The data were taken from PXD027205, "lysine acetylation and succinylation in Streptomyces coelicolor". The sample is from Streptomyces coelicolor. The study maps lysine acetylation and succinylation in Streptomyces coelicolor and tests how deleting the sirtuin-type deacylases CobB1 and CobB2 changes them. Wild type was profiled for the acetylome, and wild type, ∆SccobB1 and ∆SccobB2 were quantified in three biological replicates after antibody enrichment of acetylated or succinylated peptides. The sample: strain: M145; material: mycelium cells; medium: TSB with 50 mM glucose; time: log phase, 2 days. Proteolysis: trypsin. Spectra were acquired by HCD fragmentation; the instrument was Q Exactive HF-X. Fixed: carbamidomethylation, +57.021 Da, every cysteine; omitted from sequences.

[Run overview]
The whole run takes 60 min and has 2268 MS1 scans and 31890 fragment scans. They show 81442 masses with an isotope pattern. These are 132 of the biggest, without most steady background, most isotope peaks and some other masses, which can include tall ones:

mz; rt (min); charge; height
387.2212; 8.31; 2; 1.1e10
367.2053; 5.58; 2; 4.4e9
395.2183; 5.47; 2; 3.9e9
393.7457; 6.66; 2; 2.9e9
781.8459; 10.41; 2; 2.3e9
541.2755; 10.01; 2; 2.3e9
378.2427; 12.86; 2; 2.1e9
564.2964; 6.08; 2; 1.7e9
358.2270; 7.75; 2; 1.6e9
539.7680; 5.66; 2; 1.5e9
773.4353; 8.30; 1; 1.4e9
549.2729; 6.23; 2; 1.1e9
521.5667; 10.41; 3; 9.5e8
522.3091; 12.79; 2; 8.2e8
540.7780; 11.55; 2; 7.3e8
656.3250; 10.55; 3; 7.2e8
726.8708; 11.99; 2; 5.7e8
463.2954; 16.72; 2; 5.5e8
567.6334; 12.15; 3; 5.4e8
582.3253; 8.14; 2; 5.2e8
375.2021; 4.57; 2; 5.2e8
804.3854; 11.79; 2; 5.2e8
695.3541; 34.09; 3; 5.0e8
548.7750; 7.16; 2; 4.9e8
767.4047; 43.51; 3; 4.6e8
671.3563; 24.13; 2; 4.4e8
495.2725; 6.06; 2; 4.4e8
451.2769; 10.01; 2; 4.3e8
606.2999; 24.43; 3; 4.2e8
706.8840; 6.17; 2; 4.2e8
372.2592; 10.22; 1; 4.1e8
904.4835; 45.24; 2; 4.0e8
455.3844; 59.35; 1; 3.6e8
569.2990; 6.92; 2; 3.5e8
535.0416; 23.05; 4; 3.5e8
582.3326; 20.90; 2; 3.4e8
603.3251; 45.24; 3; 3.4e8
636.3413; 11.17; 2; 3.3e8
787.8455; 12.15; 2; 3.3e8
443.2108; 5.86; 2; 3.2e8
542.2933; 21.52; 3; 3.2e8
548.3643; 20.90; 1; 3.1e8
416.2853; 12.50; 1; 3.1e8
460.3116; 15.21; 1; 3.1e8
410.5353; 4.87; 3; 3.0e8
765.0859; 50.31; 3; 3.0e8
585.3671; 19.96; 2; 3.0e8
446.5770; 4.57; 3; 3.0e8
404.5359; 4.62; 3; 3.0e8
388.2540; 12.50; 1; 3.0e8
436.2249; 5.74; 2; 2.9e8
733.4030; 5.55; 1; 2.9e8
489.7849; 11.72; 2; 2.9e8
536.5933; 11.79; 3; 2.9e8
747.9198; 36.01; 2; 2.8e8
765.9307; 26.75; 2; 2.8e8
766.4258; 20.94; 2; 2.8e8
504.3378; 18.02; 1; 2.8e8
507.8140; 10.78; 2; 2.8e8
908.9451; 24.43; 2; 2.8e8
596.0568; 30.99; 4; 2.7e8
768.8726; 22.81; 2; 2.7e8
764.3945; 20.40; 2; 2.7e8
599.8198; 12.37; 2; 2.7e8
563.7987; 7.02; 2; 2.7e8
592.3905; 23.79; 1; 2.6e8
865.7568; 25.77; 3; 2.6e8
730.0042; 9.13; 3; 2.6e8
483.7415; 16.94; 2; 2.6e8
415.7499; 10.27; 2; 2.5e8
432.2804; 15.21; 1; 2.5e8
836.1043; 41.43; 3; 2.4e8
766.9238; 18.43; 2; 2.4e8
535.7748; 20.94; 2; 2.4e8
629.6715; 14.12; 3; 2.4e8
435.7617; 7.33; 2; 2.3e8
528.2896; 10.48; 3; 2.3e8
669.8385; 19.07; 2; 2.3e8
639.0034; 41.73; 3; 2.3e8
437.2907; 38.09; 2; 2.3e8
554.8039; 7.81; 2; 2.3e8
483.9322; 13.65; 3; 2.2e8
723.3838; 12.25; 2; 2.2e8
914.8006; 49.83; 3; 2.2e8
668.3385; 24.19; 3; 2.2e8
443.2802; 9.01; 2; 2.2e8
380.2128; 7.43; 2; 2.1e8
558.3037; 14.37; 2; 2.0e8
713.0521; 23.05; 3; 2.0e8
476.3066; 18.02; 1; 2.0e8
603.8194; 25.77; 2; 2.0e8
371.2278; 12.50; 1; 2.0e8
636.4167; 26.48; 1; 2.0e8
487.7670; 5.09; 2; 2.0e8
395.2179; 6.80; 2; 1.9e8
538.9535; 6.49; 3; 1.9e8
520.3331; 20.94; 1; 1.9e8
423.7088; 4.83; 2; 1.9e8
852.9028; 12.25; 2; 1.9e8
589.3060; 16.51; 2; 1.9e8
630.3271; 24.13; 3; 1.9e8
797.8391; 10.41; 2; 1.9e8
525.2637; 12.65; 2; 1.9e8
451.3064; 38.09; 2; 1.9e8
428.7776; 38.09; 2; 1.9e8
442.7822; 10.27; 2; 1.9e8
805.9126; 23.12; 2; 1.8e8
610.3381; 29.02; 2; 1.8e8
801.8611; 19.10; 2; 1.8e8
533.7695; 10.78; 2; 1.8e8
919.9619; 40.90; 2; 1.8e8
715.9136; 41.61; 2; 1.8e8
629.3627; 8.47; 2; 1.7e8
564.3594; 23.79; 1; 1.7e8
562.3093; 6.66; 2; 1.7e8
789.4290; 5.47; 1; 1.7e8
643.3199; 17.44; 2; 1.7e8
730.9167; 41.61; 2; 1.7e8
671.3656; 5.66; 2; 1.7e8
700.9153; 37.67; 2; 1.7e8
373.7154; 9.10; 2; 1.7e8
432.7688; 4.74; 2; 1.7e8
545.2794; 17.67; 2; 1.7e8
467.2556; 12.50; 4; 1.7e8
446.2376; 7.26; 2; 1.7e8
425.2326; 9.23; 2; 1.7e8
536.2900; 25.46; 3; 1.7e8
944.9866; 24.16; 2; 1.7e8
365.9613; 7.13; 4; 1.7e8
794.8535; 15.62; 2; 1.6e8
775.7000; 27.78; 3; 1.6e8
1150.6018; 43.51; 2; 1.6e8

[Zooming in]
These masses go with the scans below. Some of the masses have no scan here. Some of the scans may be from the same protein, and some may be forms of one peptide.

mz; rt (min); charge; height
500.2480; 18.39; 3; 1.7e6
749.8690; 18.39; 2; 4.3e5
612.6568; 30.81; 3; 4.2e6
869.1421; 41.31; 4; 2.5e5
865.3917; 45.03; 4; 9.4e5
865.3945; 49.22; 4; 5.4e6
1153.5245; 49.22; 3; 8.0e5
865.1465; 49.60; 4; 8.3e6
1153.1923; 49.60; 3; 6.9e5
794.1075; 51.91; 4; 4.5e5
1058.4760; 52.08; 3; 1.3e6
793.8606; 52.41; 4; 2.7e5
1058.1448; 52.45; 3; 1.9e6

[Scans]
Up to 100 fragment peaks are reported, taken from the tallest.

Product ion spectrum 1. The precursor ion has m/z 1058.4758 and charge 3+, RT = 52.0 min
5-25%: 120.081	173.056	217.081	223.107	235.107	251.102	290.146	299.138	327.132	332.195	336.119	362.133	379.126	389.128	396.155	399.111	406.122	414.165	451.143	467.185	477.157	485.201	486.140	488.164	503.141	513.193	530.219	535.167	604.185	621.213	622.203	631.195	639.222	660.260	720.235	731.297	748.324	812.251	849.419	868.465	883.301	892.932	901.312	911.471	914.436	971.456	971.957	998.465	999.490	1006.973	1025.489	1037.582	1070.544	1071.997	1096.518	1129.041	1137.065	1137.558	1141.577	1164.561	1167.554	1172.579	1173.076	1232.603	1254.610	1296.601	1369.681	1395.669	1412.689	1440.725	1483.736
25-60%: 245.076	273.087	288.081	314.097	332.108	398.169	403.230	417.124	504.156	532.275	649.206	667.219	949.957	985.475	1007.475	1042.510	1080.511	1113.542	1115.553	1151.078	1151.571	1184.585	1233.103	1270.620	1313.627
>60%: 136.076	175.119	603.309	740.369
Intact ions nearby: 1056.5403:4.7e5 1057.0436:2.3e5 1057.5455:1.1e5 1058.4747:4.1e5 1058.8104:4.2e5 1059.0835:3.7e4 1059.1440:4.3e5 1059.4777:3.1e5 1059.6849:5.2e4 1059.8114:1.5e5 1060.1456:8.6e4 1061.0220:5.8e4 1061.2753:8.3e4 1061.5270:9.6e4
Best match: GDDESYYAIFANSGAEAVEAAMK[+43.0058]HAELDR - highly likely
Source protein: Diaminobutyrate-pyruvate aminotransferase (SCO6279, Q93S10)
Interpreted peaks:
120.081 immonium F
136.076 immonium Y
173.056 b2
175.119 y1
217.081 int. ES
223.107 int. SY-CO
235.107 int. YA
245.076 int. DE
251.102 int. SY
288.081 b3
290.146 y2
299.138 int. YY-CO
314.097 int. DES-H2O
327.132 int. YY
332.108 int. DES
332.195 int. AIF
389.128 a4
396.155 int. SYY-H2O
398.169 int. YYA
399.111 b4-H2O
403.230 y3
414.165 int. SYY
417.124 b4
485.201 int. SYYA
504.156 b5
532.275 y4
603.309 y5
639.222 a6
649.206 b6-H2O
667.219 b6
740.369 y6
901.312 b8
911.471 y7
914.436 y17²⁺
971.456 y18²⁺
971.957 y18²⁺ 13C
998.465 y19-NH3²⁺
1006.973 y19²⁺
1007.475 y19²⁺ 13C
1025.489 y8-NH3
1042.510 y8
1071.997 y20-NH3²⁺
1080.511 y20²⁺
1096.518 y9-NH3
1113.542 y9
1167.554 y10-NH3
1172.579 y22²⁺
1173.076 y22²⁺ 13C
1184.585 y10
1296.601 y11-NH3
1313.627 y11
1395.669 y12-NH3
1412.689 y12
1483.736 y13

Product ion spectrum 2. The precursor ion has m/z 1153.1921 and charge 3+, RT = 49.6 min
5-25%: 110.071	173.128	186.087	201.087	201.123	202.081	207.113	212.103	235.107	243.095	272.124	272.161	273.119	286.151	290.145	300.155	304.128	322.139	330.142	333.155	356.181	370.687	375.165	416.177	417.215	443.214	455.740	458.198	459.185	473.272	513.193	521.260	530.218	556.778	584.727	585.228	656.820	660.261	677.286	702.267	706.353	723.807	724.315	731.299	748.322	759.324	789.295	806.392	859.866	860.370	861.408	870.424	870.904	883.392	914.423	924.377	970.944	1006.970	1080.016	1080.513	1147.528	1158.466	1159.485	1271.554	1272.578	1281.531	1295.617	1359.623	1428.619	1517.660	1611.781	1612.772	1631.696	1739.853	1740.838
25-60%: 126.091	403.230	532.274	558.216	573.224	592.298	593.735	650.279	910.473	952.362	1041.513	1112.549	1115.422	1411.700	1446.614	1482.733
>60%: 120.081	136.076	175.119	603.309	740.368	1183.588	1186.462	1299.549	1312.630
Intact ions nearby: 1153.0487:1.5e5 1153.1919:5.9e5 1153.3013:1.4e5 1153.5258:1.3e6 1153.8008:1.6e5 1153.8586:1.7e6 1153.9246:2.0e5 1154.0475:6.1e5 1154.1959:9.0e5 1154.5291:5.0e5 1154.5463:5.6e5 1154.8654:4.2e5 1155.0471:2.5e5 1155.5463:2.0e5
Against scan 1, this peptide measures about 284.15 Da heavier. Recurring here: scan 1's y1, y2, y3, y4, y5 and y6.
Best match: ERGDDESYYAIFANSGAEAVEAAMK[+42.0106]HAELDR - almost certain
Source protein: Diaminobutyrate-pyruvate aminotransferase (SCO6279, Q93S10)
Interpreted peaks:
110.071 immonium H
120.081 immonium F
126.091 immonium K(ac)-NH3
136.076 immonium Y
175.119 y1
186.087 int. AN
201.087 int. AE
202.081 int. NS
207.113 int. YA-CO
235.107 int. YA
272.124 int. AEA
273.119 y2-NH3
286.151 b2
290.145 y2
300.155 int. EAV
330.142 int. ANSG
333.155 int. FAN
370.687 y6²⁺
403.230 y3
455.740 y7²⁺
458.198 b4
521.260 y8²⁺
532.274 y4
556.778 y9²⁺
558.216 b9²⁺
573.224 b5
584.727 b10-H2O²⁺
585.228 b10-NH3²⁺
592.298 y10²⁺
593.735 b10²⁺
603.309 y5
650.279 b11²⁺
656.820 y11²⁺
702.267 b6
706.353 y12²⁺
723.807 b12²⁺
724.315 b12²⁺ 13C
740.368 y6
759.324 b13²⁺
789.295 b7
806.392 y14²⁺
859.866 b15²⁺
860.370 b15²⁺ 13C
861.408 y16-H2O²⁺
870.424 y16²⁺
910.473 y7
952.362 b8
1041.513 y8
1080.016 y20²⁺
1080.513 y20²⁺ 13C
1112.549 y9
1115.422 b9
1158.466 a10
1183.588 y10
1186.462 b10
1271.554 a11
1281.531 b11-H2O
1299.549 b11
1312.630 y11
1411.700 y12
1446.614 b12
1482.733 y13
1517.660 b13
1611.781 y14
1612.772 y14 13C
1631.696 b14

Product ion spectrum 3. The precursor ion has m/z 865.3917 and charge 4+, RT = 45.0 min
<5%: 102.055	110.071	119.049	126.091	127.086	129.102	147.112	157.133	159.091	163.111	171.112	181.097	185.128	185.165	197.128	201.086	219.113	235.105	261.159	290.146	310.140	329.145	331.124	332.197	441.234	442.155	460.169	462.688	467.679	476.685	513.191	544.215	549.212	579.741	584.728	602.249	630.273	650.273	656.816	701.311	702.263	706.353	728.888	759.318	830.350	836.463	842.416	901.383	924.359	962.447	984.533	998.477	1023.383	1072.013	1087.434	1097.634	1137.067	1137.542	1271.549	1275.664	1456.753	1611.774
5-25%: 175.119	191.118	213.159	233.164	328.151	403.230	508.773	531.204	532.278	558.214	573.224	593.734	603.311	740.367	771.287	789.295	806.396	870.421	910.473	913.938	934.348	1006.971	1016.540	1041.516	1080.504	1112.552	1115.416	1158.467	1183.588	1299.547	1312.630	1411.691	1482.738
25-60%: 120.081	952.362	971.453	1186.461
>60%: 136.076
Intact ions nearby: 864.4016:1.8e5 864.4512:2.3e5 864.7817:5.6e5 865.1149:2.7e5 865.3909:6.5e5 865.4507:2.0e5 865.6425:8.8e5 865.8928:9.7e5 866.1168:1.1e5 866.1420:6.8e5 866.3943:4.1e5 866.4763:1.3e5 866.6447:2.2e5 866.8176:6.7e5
Compared with scan 2, this peptide measures about 0.98 Da heavier. Shared peaks include that scan's y11, y11²⁺, y12, y12²⁺, y13, y14, y14²⁺ and y16²⁺. Moved by the same mass, divided by the ion's charge: that scan's y20²⁺ to 1080.504.
Best match: ERGDDESYYAIFAN[+0.9840]SGAEAVEAAMK[+42.0106]HAELDR - highly likely
Source protein: Diaminobutyrate-pyruvate aminotransferase (SCO6279, Q93S10)
Interpreted peaks:
102.055 a1
110.071 immonium H
120.081 immonium F
126.091 immonium K(ac)-NH3
136.076 immonium Y
157.133 int. AI-CO
171.112 int. AV
175.119 y1
185.128 int. AI
191.118 int. FA-CO
201.086 int. AE
219.113 int. FA
233.164 int. IF-CO
235.105 int. YA
261.159 int. IF
290.146 y2
329.145 int. GAEA
331.124 int. AN[+0.9840]SG
332.197 int. AIF
403.230 y3
467.679 b8-H2O²⁺
476.685 b8²⁺
532.278 y4
549.212 b9-H2O²⁺
558.214 b9²⁺
573.224 b5
584.728 b10-H2O²⁺
593.734 b10²⁺
603.311 y5
650.273 b11²⁺
656.816 y11²⁺
702.263 b6
706.353 y12²⁺
740.367 y6
771.287 b7-H2O
789.295 b7
806.396 y14²⁺
870.421 y16²⁺
910.473 y7
913.938 y17²⁺
934.348 b8-H2O
952.362 b8
962.447 y18-H2O²⁺
971.453 y18²⁺
1006.971 y19²⁺
1041.516 y8
1080.504 y20²⁺
1087.434 a9
1112.552 y9
1115.416 b9
1158.467 a10
1183.588 y10
1186.461 b10
1271.549 a11
1299.547 b11
1312.630 y11
1411.691 y12
1482.738 y13
1611.774 y14

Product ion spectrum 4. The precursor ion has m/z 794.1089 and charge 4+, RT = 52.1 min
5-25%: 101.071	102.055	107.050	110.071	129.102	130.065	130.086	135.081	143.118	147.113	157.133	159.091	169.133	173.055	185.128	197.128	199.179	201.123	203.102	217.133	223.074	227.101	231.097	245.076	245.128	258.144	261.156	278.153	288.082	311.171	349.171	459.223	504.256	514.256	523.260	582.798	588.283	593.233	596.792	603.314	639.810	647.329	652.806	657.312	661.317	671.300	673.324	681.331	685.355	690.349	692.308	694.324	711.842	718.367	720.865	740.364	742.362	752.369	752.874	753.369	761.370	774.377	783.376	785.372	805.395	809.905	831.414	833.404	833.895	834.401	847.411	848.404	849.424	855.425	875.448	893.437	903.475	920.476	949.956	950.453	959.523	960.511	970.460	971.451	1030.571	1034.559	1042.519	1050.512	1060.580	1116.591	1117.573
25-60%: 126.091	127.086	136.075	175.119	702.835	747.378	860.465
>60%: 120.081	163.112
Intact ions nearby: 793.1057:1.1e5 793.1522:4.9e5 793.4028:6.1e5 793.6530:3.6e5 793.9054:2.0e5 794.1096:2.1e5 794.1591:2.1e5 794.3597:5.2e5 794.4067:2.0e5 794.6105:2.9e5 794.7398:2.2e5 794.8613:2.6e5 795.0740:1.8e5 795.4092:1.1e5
The same neutral mass and time as scan 1, whose b2, b3, y5, y6, y8 and y18²⁺ recur. So it is probably the same peptide, although on its own this scan gives no match.
Best match: unidentified

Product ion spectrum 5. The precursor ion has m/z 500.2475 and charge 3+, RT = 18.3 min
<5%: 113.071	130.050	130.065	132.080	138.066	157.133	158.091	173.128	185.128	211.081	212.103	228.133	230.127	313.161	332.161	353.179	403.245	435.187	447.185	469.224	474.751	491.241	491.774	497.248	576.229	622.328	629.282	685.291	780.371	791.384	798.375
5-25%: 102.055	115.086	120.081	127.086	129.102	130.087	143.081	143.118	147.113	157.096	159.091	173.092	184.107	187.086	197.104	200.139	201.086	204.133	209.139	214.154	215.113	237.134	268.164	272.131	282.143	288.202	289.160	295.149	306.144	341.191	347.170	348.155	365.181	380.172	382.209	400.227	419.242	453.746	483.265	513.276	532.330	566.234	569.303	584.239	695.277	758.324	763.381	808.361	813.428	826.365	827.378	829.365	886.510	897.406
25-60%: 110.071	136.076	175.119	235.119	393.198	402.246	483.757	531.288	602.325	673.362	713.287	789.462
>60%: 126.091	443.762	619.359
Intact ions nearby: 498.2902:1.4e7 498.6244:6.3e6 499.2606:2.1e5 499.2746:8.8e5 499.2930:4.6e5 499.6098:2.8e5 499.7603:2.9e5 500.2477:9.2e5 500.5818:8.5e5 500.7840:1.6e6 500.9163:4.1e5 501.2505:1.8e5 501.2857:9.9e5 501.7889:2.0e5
Best match: HPYADELAAELNR - almost certain
Source protein: Diaminobutyrate-pyruvate aminotransferase (SCO6279, Q93S10)
Interpreted peaks:
102.055 immonium E
110.071 immonium H
136.076 immonium Y
158.091 y1-NH3
175.119 y1
235.119 b2
272.131 y2-NH3
289.160 y2
332.161 int. PYA
380.172 b3-H2O
402.246 y3
447.185 int. PYAD
469.224 b4
513.276 y4-H2O
531.288 y4
566.234 b5-H2O
576.229 int. PYADE
584.239 b5
602.325 y5
673.362 y6
685.291 a6
695.277 b6-H2O
713.287 b6
798.375 a7
808.361 b7-H2O
826.365 b7
897.406 b8

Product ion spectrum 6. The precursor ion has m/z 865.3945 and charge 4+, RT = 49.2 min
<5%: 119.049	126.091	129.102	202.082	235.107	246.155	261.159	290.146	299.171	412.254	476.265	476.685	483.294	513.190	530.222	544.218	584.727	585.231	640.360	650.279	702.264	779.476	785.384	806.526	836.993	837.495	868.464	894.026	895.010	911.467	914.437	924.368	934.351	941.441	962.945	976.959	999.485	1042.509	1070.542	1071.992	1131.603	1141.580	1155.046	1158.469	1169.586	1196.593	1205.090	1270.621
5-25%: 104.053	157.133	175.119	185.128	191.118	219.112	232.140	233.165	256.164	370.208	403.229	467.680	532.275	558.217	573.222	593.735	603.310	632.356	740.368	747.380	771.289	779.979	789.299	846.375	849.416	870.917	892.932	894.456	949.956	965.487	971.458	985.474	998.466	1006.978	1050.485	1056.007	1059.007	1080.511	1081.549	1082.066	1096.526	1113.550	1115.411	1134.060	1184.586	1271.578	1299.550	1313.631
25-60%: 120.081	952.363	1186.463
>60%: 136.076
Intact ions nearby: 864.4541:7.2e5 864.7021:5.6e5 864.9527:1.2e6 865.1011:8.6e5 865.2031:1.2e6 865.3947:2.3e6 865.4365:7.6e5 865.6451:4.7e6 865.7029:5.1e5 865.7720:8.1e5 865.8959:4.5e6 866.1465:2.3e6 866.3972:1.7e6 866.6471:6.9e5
Against scan 1, this peptide measures about 285.14 Da heavier. The peaks in common include that scan's y8, y9, y10, y11, y17²⁺, y18²⁺, y19²⁺ and y20²⁺. Shifted by that mass: scan 1's b3 to 573.222 (b5 here), b4 to 702.264 (b6 here), b5 to 789.299 (b7 here), b6 to 952.363 (b8 here), b8 to 1186.463 (b10 here).
Best match: ERGDDESYYAIFANSGAEAVEAAMK[+43.0058]HAELDR - highly likely
Source protein: Diaminobutyrate-pyruvate aminotransferase (SCO6279, Q93S10)
Interpreted peaks:
104.053 immonium M
120.081 immonium F
136.076 immonium Y
157.133 int. AI-CO
175.119 y1
185.128 int. AI
191.118 int. FA-CO
202.082 int. NS
219.112 int. FA
233.165 int. IF-CO
235.107 int. YA
261.159 int. IF
290.146 y2
403.229 y3
467.680 b8-H2O²⁺
476.685 b8²⁺
532.275 y4
558.217 b9²⁺
573.222 b5
584.727 b10-H2O²⁺
585.231 b10-H2O²⁺ 13C
593.735 b10²⁺
603.310 y5
650.279 b11²⁺
702.264 b6
740.368 y6
771.289 b7-H2O
789.299 b7
870.917 y16²⁺
911.467 y7
914.437 y17²⁺
924.368 a8
934.351 b8-H2O
952.363 b8
962.945 y18-NH3²⁺
971.458 y18²⁺
998.466 y19-NH3²⁺
1006.978 y19²⁺
1042.509 y8
1071.992 y20-NH3²⁺
1080.511 y20²⁺
1096.526 y9-NH3
1113.550 y9
1158.469 a10
1184.586 y10
1186.463 b10
1299.550 b11
1313.631 y11

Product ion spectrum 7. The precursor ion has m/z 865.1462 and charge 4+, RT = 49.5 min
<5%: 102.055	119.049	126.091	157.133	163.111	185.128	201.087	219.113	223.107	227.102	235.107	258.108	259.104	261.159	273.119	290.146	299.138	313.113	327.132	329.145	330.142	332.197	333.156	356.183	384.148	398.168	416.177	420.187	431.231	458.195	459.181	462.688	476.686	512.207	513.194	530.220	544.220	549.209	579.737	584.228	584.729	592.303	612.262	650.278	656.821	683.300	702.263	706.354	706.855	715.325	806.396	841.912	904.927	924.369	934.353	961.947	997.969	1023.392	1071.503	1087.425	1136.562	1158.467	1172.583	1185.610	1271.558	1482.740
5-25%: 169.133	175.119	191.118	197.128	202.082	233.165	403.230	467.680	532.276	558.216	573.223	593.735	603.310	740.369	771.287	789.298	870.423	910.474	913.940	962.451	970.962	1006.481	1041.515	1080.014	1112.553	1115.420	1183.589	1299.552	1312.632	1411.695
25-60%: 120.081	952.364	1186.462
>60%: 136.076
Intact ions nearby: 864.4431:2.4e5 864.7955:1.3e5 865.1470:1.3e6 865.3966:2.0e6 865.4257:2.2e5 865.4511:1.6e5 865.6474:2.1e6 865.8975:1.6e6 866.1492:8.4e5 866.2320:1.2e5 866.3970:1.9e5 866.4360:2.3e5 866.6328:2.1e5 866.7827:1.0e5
The same neutral mass as scan 2, in a different charge state and at about the same time. Recurring here: scan 2's y11, y11²⁺, y12, y12²⁺, y13, y14²⁺, y16²⁺ and y20²⁺.
Best match: ERGDDESYYAIFANSGAEAVEAAMK[+42.0106]HAELDR - almost certain
Source protein: Diaminobutyrate-pyruvate aminotransferase (SCO6279, Q93S10)
Interpreted peaks:
102.055 a1
120.081 immonium F
126.091 immonium K(ac)-NH3
136.076 immonium Y
157.133 int. AI-CO
175.119 y1
185.128 int. AI
191.118 int. FA-CO
201.087 int. AE
202.082 int. NS
219.113 int. FA
233.165 int. IF-CO
235.107 int. YA
258.108 int. GAE
259.104 int. NSG
261.159 int. IF
273.119 y2-NH3
290.146 y2
299.138 int. YY-CO
327.132 int. YY
329.145 int. GAEA
330.142 int. ANSG
332.197 int. AIF
333.156 int. FAN
403.230 y3
420.187 int. FANS
458.195 b4
467.680 b8-H2O²⁺
476.686 b8²⁺
532.276 y4
549.209 b9-H2O²⁺
558.216 b9²⁺
573.223 b5
584.729 b10-H2O²⁺
592.303 y10²⁺
593.735 b10²⁺
603.310 y5
650.278 b11²⁺
656.821 y11²⁺
702.263 b6
706.354 y12²⁺
706.855 y12²⁺ 13C
740.369 y6
771.287 b7-H2O
789.298 b7
806.396 y14²⁺
841.912 y15²⁺
870.423 y16²⁺
904.927 y17-H2O²⁺
910.474 y7
913.940 y17²⁺
924.369 a8
934.353 b8-H2O
952.364 b8
961.947 y18-H2O²⁺
962.451 y26³⁺
970.962 y18²⁺
997.969 y19-NH3²⁺
1006.481 y19²⁺
1041.515 y8
1071.503 y20-NH3²⁺
1080.014 y20²⁺
1112.553 y9
1115.420 b9
1136.562 y21²⁺
1158.467 a10
1183.589 y10
1186.462 b10
1271.558 a11
1299.552 b11
1312.632 y11
1411.695 y12
1482.740 y13

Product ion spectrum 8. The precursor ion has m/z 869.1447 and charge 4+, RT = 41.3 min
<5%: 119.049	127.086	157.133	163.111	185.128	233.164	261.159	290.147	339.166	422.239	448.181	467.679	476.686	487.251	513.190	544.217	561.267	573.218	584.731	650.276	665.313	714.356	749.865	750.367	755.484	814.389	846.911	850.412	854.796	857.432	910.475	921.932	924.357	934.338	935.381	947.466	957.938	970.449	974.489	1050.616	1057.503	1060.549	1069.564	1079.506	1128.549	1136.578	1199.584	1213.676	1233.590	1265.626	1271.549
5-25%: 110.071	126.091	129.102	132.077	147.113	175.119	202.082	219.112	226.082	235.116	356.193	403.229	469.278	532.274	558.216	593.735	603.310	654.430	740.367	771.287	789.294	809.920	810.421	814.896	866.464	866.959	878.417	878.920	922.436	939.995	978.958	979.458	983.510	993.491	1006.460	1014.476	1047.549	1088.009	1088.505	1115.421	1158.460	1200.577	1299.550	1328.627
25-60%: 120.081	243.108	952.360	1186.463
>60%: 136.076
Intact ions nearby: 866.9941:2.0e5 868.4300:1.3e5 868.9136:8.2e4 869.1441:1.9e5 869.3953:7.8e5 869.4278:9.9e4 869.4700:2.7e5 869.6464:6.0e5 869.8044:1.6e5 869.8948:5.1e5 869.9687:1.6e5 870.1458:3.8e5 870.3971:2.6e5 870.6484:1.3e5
Compared with scan 7, this peptide measures about 15.99 Da heavier. Shared peaks include scan 7's b11²⁺, y1, y2, y3, y4, y5, y6 and y7. Shifted by that mass, divided by the ion's charge: that scan's y8 to 1057.503, y9 to 1128.549, y10 to 1199.584, y11 to 1328.627, y12²⁺ to 714.356.
Best match: ERGDDESYYAIFANSGAEAVEAAM[+15.9949]K[+42.0106]HAELDR - almost certain
Source protein: Diaminobutyrate-pyruvate aminotransferase (SCO6279, Q93S10)
Interpreted peaks:
110.071 immonium H
120.081 immonium F
126.091 immonium K(ac)-NH3
136.076 immonium Y
157.133 int. AI-CO
175.119 y1
185.128 int. AI
202.082 int. NS
219.112 int. FA
233.164 int. IF-CO
261.159 int. IF
290.147 y2
403.229 y3
467.679 b8-H2O²⁺
476.686 b8²⁺
532.274 y4
558.216 b9²⁺
573.218 b5
584.731 b10-H2O²⁺
593.735 b10²⁺
603.310 y5
650.276 b11²⁺
714.356 y12²⁺
740.367 y6
749.865 y13²⁺
750.367 y13²⁺ 13C
771.287 b7-H2O
789.294 b7
814.389 y14²⁺
814.896 y14²⁺ 13C
878.417 y16²⁺
878.920 y16²⁺ 13C
910.475 y7
921.932 y17²⁺
922.436 y17²⁺ 13C
934.338 b8-H2O
952.360 b8
970.449 y18-NH3²⁺
978.958 y18²⁺
979.458 y18²⁺ 13C
1014.476 y19²⁺
1057.503 y8
1079.506 y20-NH3²⁺
1088.009 y20²⁺
1088.505 y20²⁺ 13C
1115.421 b9
1128.549 y9
1158.460 a10
1186.463 b10
1199.584 y10
1271.549 a11
1299.550 b11
1328.627 y11

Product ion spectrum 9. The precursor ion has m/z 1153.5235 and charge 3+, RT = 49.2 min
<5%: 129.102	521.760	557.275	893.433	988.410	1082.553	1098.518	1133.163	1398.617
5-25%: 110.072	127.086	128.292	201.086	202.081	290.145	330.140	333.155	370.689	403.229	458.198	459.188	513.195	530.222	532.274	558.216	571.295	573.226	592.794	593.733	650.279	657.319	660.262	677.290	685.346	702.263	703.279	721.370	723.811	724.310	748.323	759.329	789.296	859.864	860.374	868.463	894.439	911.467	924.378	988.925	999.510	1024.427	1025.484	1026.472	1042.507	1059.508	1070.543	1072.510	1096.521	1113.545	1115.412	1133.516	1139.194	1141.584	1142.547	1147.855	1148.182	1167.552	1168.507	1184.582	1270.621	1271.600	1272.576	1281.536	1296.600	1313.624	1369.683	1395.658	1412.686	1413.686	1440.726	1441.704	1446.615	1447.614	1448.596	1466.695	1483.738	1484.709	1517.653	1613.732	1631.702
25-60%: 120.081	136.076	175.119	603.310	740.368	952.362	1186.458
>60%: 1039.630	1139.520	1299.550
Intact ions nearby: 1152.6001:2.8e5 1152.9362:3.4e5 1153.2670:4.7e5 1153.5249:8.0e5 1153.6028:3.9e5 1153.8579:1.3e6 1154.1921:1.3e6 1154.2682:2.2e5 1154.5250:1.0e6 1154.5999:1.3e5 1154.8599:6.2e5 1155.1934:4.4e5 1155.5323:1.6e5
The same neutral mass as scan 6, in a different charge state and at about the same time. Recurring here: scan 6's y4, y5, y6, y7, y8, y9, y10 and y11.
Best match: ERGDDESYYAIFANSGAEAVEAAMK[+43.0058]HAELDR - highly likely
Source protein: Diaminobutyrate-pyruvate aminotransferase (SCO6279, Q93S10)
Interpreted peaks:
110.072 immonium H
120.081 immonium F
136.076 immonium Y
175.119 y1
201.086 int. AE
202.081 int. NS
290.145 y2
330.140 int. ANSG
333.155 int. FAN
370.689 y6²⁺
403.229 y3
458.198 b4
521.760 y8²⁺
532.274 y4
557.275 y9²⁺
558.216 b9²⁺
573.226 b5
592.794 y10²⁺
593.733 b10²⁺
603.310 y5
650.279 b11²⁺
657.319 y11²⁺
702.263 b6
723.811 b12²⁺
724.310 b12²⁺ 13C
740.368 y6
759.329 b13²⁺
789.296 b7
859.864 b15²⁺
860.374 b15²⁺ 13C
894.439 y7-NH3
911.467 y7
952.362 b8
988.410 b18²⁺
1025.484 y8-NH3
1042.507 y8
1096.521 y9-NH3
1113.545 y9
1115.412 b9
1147.855 precursor-NH3³⁺
1148.182 precursor-NH3³⁺ 13C
1167.552 y10-NH3
1184.582 y10
1186.458 b10
1281.536 b11-H2O
1296.600 y11-NH3
1299.550 b11
1313.624 y11
1395.658 y12-NH3
1412.686 y12
1413.686 y12 13C
1446.615 b12
1447.614 b12 13C
1466.695 y13-NH3
1483.738 y13
1517.653 b13
1631.702 b14

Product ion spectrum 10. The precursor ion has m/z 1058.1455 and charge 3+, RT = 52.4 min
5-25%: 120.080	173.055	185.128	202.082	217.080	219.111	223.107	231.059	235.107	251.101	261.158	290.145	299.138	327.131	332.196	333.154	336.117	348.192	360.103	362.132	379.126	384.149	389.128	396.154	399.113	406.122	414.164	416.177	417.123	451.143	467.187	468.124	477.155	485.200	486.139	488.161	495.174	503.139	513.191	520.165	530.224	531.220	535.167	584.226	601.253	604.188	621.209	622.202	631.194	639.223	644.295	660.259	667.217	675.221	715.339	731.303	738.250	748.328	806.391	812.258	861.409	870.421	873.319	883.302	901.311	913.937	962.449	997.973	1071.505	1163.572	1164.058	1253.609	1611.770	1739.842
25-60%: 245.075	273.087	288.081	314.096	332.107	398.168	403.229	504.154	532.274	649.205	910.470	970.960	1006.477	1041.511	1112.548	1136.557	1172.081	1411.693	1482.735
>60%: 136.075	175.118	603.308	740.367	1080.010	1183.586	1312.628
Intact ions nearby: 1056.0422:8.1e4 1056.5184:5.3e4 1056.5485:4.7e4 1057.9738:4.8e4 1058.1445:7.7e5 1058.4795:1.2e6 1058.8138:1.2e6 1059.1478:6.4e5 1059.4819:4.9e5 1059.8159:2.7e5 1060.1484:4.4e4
Relative to scan 2, the neutral mass is about 285.14 Da lighter. The peaks in common include that scan's y10, y11, y12, y13, y14, y14²⁺, y16²⁺ and y20²⁺. Shifted by that mass: that scan's b4 to 173.055 (b2 here), b5 to 288.081 (b3 here), b6 to 417.123 (b4 here), b7 to 504.154 (b5 here), b8 to 667.217 (b6 here).
Best match: GDDESYYAIFANSGAEAVEAAMK[+42.0106]HAELDR - almost certain
Source protein: Diaminobutyrate-pyruvate aminotransferase (SCO6279, Q93S10)
Interpreted peaks:
120.080 immonium F
136.075 immonium Y
173.055 b2
175.118 y1
185.128 int. AI
202.082 int. NS
217.080 int. ES
219.111 int. FA
223.107 int. SY-CO
231.059 int. DD
235.107 int. YA
245.075 int. DE
251.101 int. SY
261.158 int. IF
288.081 b3
290.145 y2
299.138 int. YY-CO
314.096 int. DES-H2O
327.131 int. YY
332.107 int. DES
332.196 int. AIF
333.154 int. FAN
348.192 int. YAI
360.103 int. DDE
389.128 a4
396.154 int. SYY-H2O
398.168 int. YYA
399.113 b4-H2O
403.229 y3
414.164 int. SYY
417.123 b4
485.200 int. SYYA
495.174 int. DESY
504.154 b5
532.274 y4
603.308 y5
639.223 a6
649.205 b6-H2O
667.217 b6
740.367 y6
806.391 y14²⁺
861.409 y16-H2O²⁺
870.421 y16²⁺
873.319 a8
883.302 b8-H2O
901.311 b8
910.470 y7
913.937 y17²⁺
962.449 y18-NH3²⁺
970.960 y18²⁺
1006.477 y19²⁺
1041.511 y8
1071.505 y20-NH3²⁺
1080.010 y20²⁺
1112.548 y9
1136.557 y21²⁺
1172.081 y22²⁺
1183.586 y10
1253.609 y23²⁺
1312.628 y11
1411.693 y12
1482.735 y13
1611.770 y14
1739.842 y16

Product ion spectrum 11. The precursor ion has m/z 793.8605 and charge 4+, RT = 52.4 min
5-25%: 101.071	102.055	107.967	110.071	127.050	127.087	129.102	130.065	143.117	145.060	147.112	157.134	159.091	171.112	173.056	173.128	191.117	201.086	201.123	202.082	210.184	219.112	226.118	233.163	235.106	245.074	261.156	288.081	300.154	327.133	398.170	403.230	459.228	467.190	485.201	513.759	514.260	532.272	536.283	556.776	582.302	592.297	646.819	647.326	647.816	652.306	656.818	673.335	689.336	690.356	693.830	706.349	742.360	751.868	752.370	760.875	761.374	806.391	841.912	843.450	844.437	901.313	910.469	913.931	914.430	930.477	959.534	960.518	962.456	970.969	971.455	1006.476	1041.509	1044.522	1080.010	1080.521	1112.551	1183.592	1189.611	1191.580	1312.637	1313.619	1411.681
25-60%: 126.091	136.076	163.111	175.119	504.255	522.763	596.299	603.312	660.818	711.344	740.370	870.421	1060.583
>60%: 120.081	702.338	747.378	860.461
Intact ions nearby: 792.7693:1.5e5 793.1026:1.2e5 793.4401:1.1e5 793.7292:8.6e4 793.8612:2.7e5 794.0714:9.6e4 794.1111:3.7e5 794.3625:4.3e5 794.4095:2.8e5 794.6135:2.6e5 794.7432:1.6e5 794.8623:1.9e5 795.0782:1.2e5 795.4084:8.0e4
The same neutral mass as scan 10, in a different charge state and at about the same time. The peaks in common include that scan's y11, y12, y14²⁺, y16²⁺, y17²⁺, y18²⁺, y19²⁺ and y20²⁺.
Best match: GDDESYYAIFANSGAEAVEAAMK[+42.0106]HAELDR - almost certain
Source protein: Diaminobutyrate-pyruvate aminotransferase (SCO6279, Q93S10)
Interpreted peaks:
102.055 immonium E
110.071 immonium H
120.081 immonium F
126.091 immonium K(ac)-NH3
136.076 immonium Y
143.117 immonium K(ac)
145.060 a2
173.056 b2
175.119 y1
288.081 b3
300.154 int. EAV
398.170 int. YYA
403.230 y3
485.201 int. SYYA
514.260 y4-H2O
532.272 y4
556.776 y9²⁺
592.297 y10²⁺
603.312 y5
647.816 y11-H2O²⁺
656.818 y11²⁺
706.349 y12²⁺
740.370 y6
806.391 y14²⁺
841.912 y15²⁺
870.421 y16²⁺
901.313 b8
910.469 y7
913.931 y17²⁺
914.430 y17²⁺ 13C
962.456 y26³⁺
970.969 y18²⁺
1006.476 y19²⁺
1041.509 y8
1080.010 y20²⁺
1080.521 y20²⁺ 13C
1112.551 y9
1183.592 y10
1312.637 y11
1411.681 y12

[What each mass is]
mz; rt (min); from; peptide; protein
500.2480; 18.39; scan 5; HPYADELAAELNR; Diaminobutyrate-pyruvate aminotransferase (Q93S10)
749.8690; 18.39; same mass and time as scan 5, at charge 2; HPYADELAAELNR; Diaminobutyrate-pyruvate aminotransferase (Q93S10)
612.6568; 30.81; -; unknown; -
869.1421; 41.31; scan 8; ERGDDESYYAIFANSGAEAVEAAM[+15.9949]K[+42.0106]HAELDR; Diaminobutyrate-pyruvate aminotransferase (Q93S10)
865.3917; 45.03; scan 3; ERGDDESYYAIFAN[+0.9840]SGAEAVEAAMK[+42.0106]HAELDR; Diaminobutyrate-pyruvate aminotransferase (Q93S10)
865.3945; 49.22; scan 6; ERGDDESYYAIFANSGAEAVEAAMK[+43.0058]HAELDR; Diaminobutyrate-pyruvate aminotransferase (Q93S10)
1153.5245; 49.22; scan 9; ERGDDESYYAIFANSGAEAVEAAMK[+43.0058]HAELDR; Diaminobutyrate-pyruvate aminotransferase (Q93S10)
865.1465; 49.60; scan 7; ERGDDESYYAIFANSGAEAVEAAMK[+42.0106]HAELDR; Diaminobutyrate-pyruvate aminotransferase (Q93S10)
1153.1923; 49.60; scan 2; ERGDDESYYAIFANSGAEAVEAAMK[+42.0106]HAELDR; Diaminobutyrate-pyruvate aminotransferase (Q93S10)
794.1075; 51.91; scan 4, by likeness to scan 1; GDDESYYAIFANSGAEAVEAAMK[+43.0058]HAELDR; Diaminobutyrate-pyruvate aminotransferase (Q93S10)
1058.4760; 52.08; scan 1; GDDESYYAIFANSGAEAVEAAMK[+43.0058]HAELDR; Diaminobutyrate-pyruvate aminotransferase (Q93S10)
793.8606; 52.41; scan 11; GDDESYYAIFANSGAEAVEAAMK[+42.0106]HAELDR; Diaminobutyrate-pyruvate aminotransferase (Q93S10)
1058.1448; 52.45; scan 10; GDDESYYAIFANSGAEAVEAAMK[+42.0106]HAELDR; Diaminobutyrate-pyruvate aminotransferase (Q93S10)

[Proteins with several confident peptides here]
- Scans 1, 2, 3, 5, 6, 7, 8, 9, 10 and 11: 3 peptides of Diaminobutyrate-pyruvate aminotransferase (SCO6279, Q93S10). These scans cover residues 89-101 and 106-136 of its 518 residues.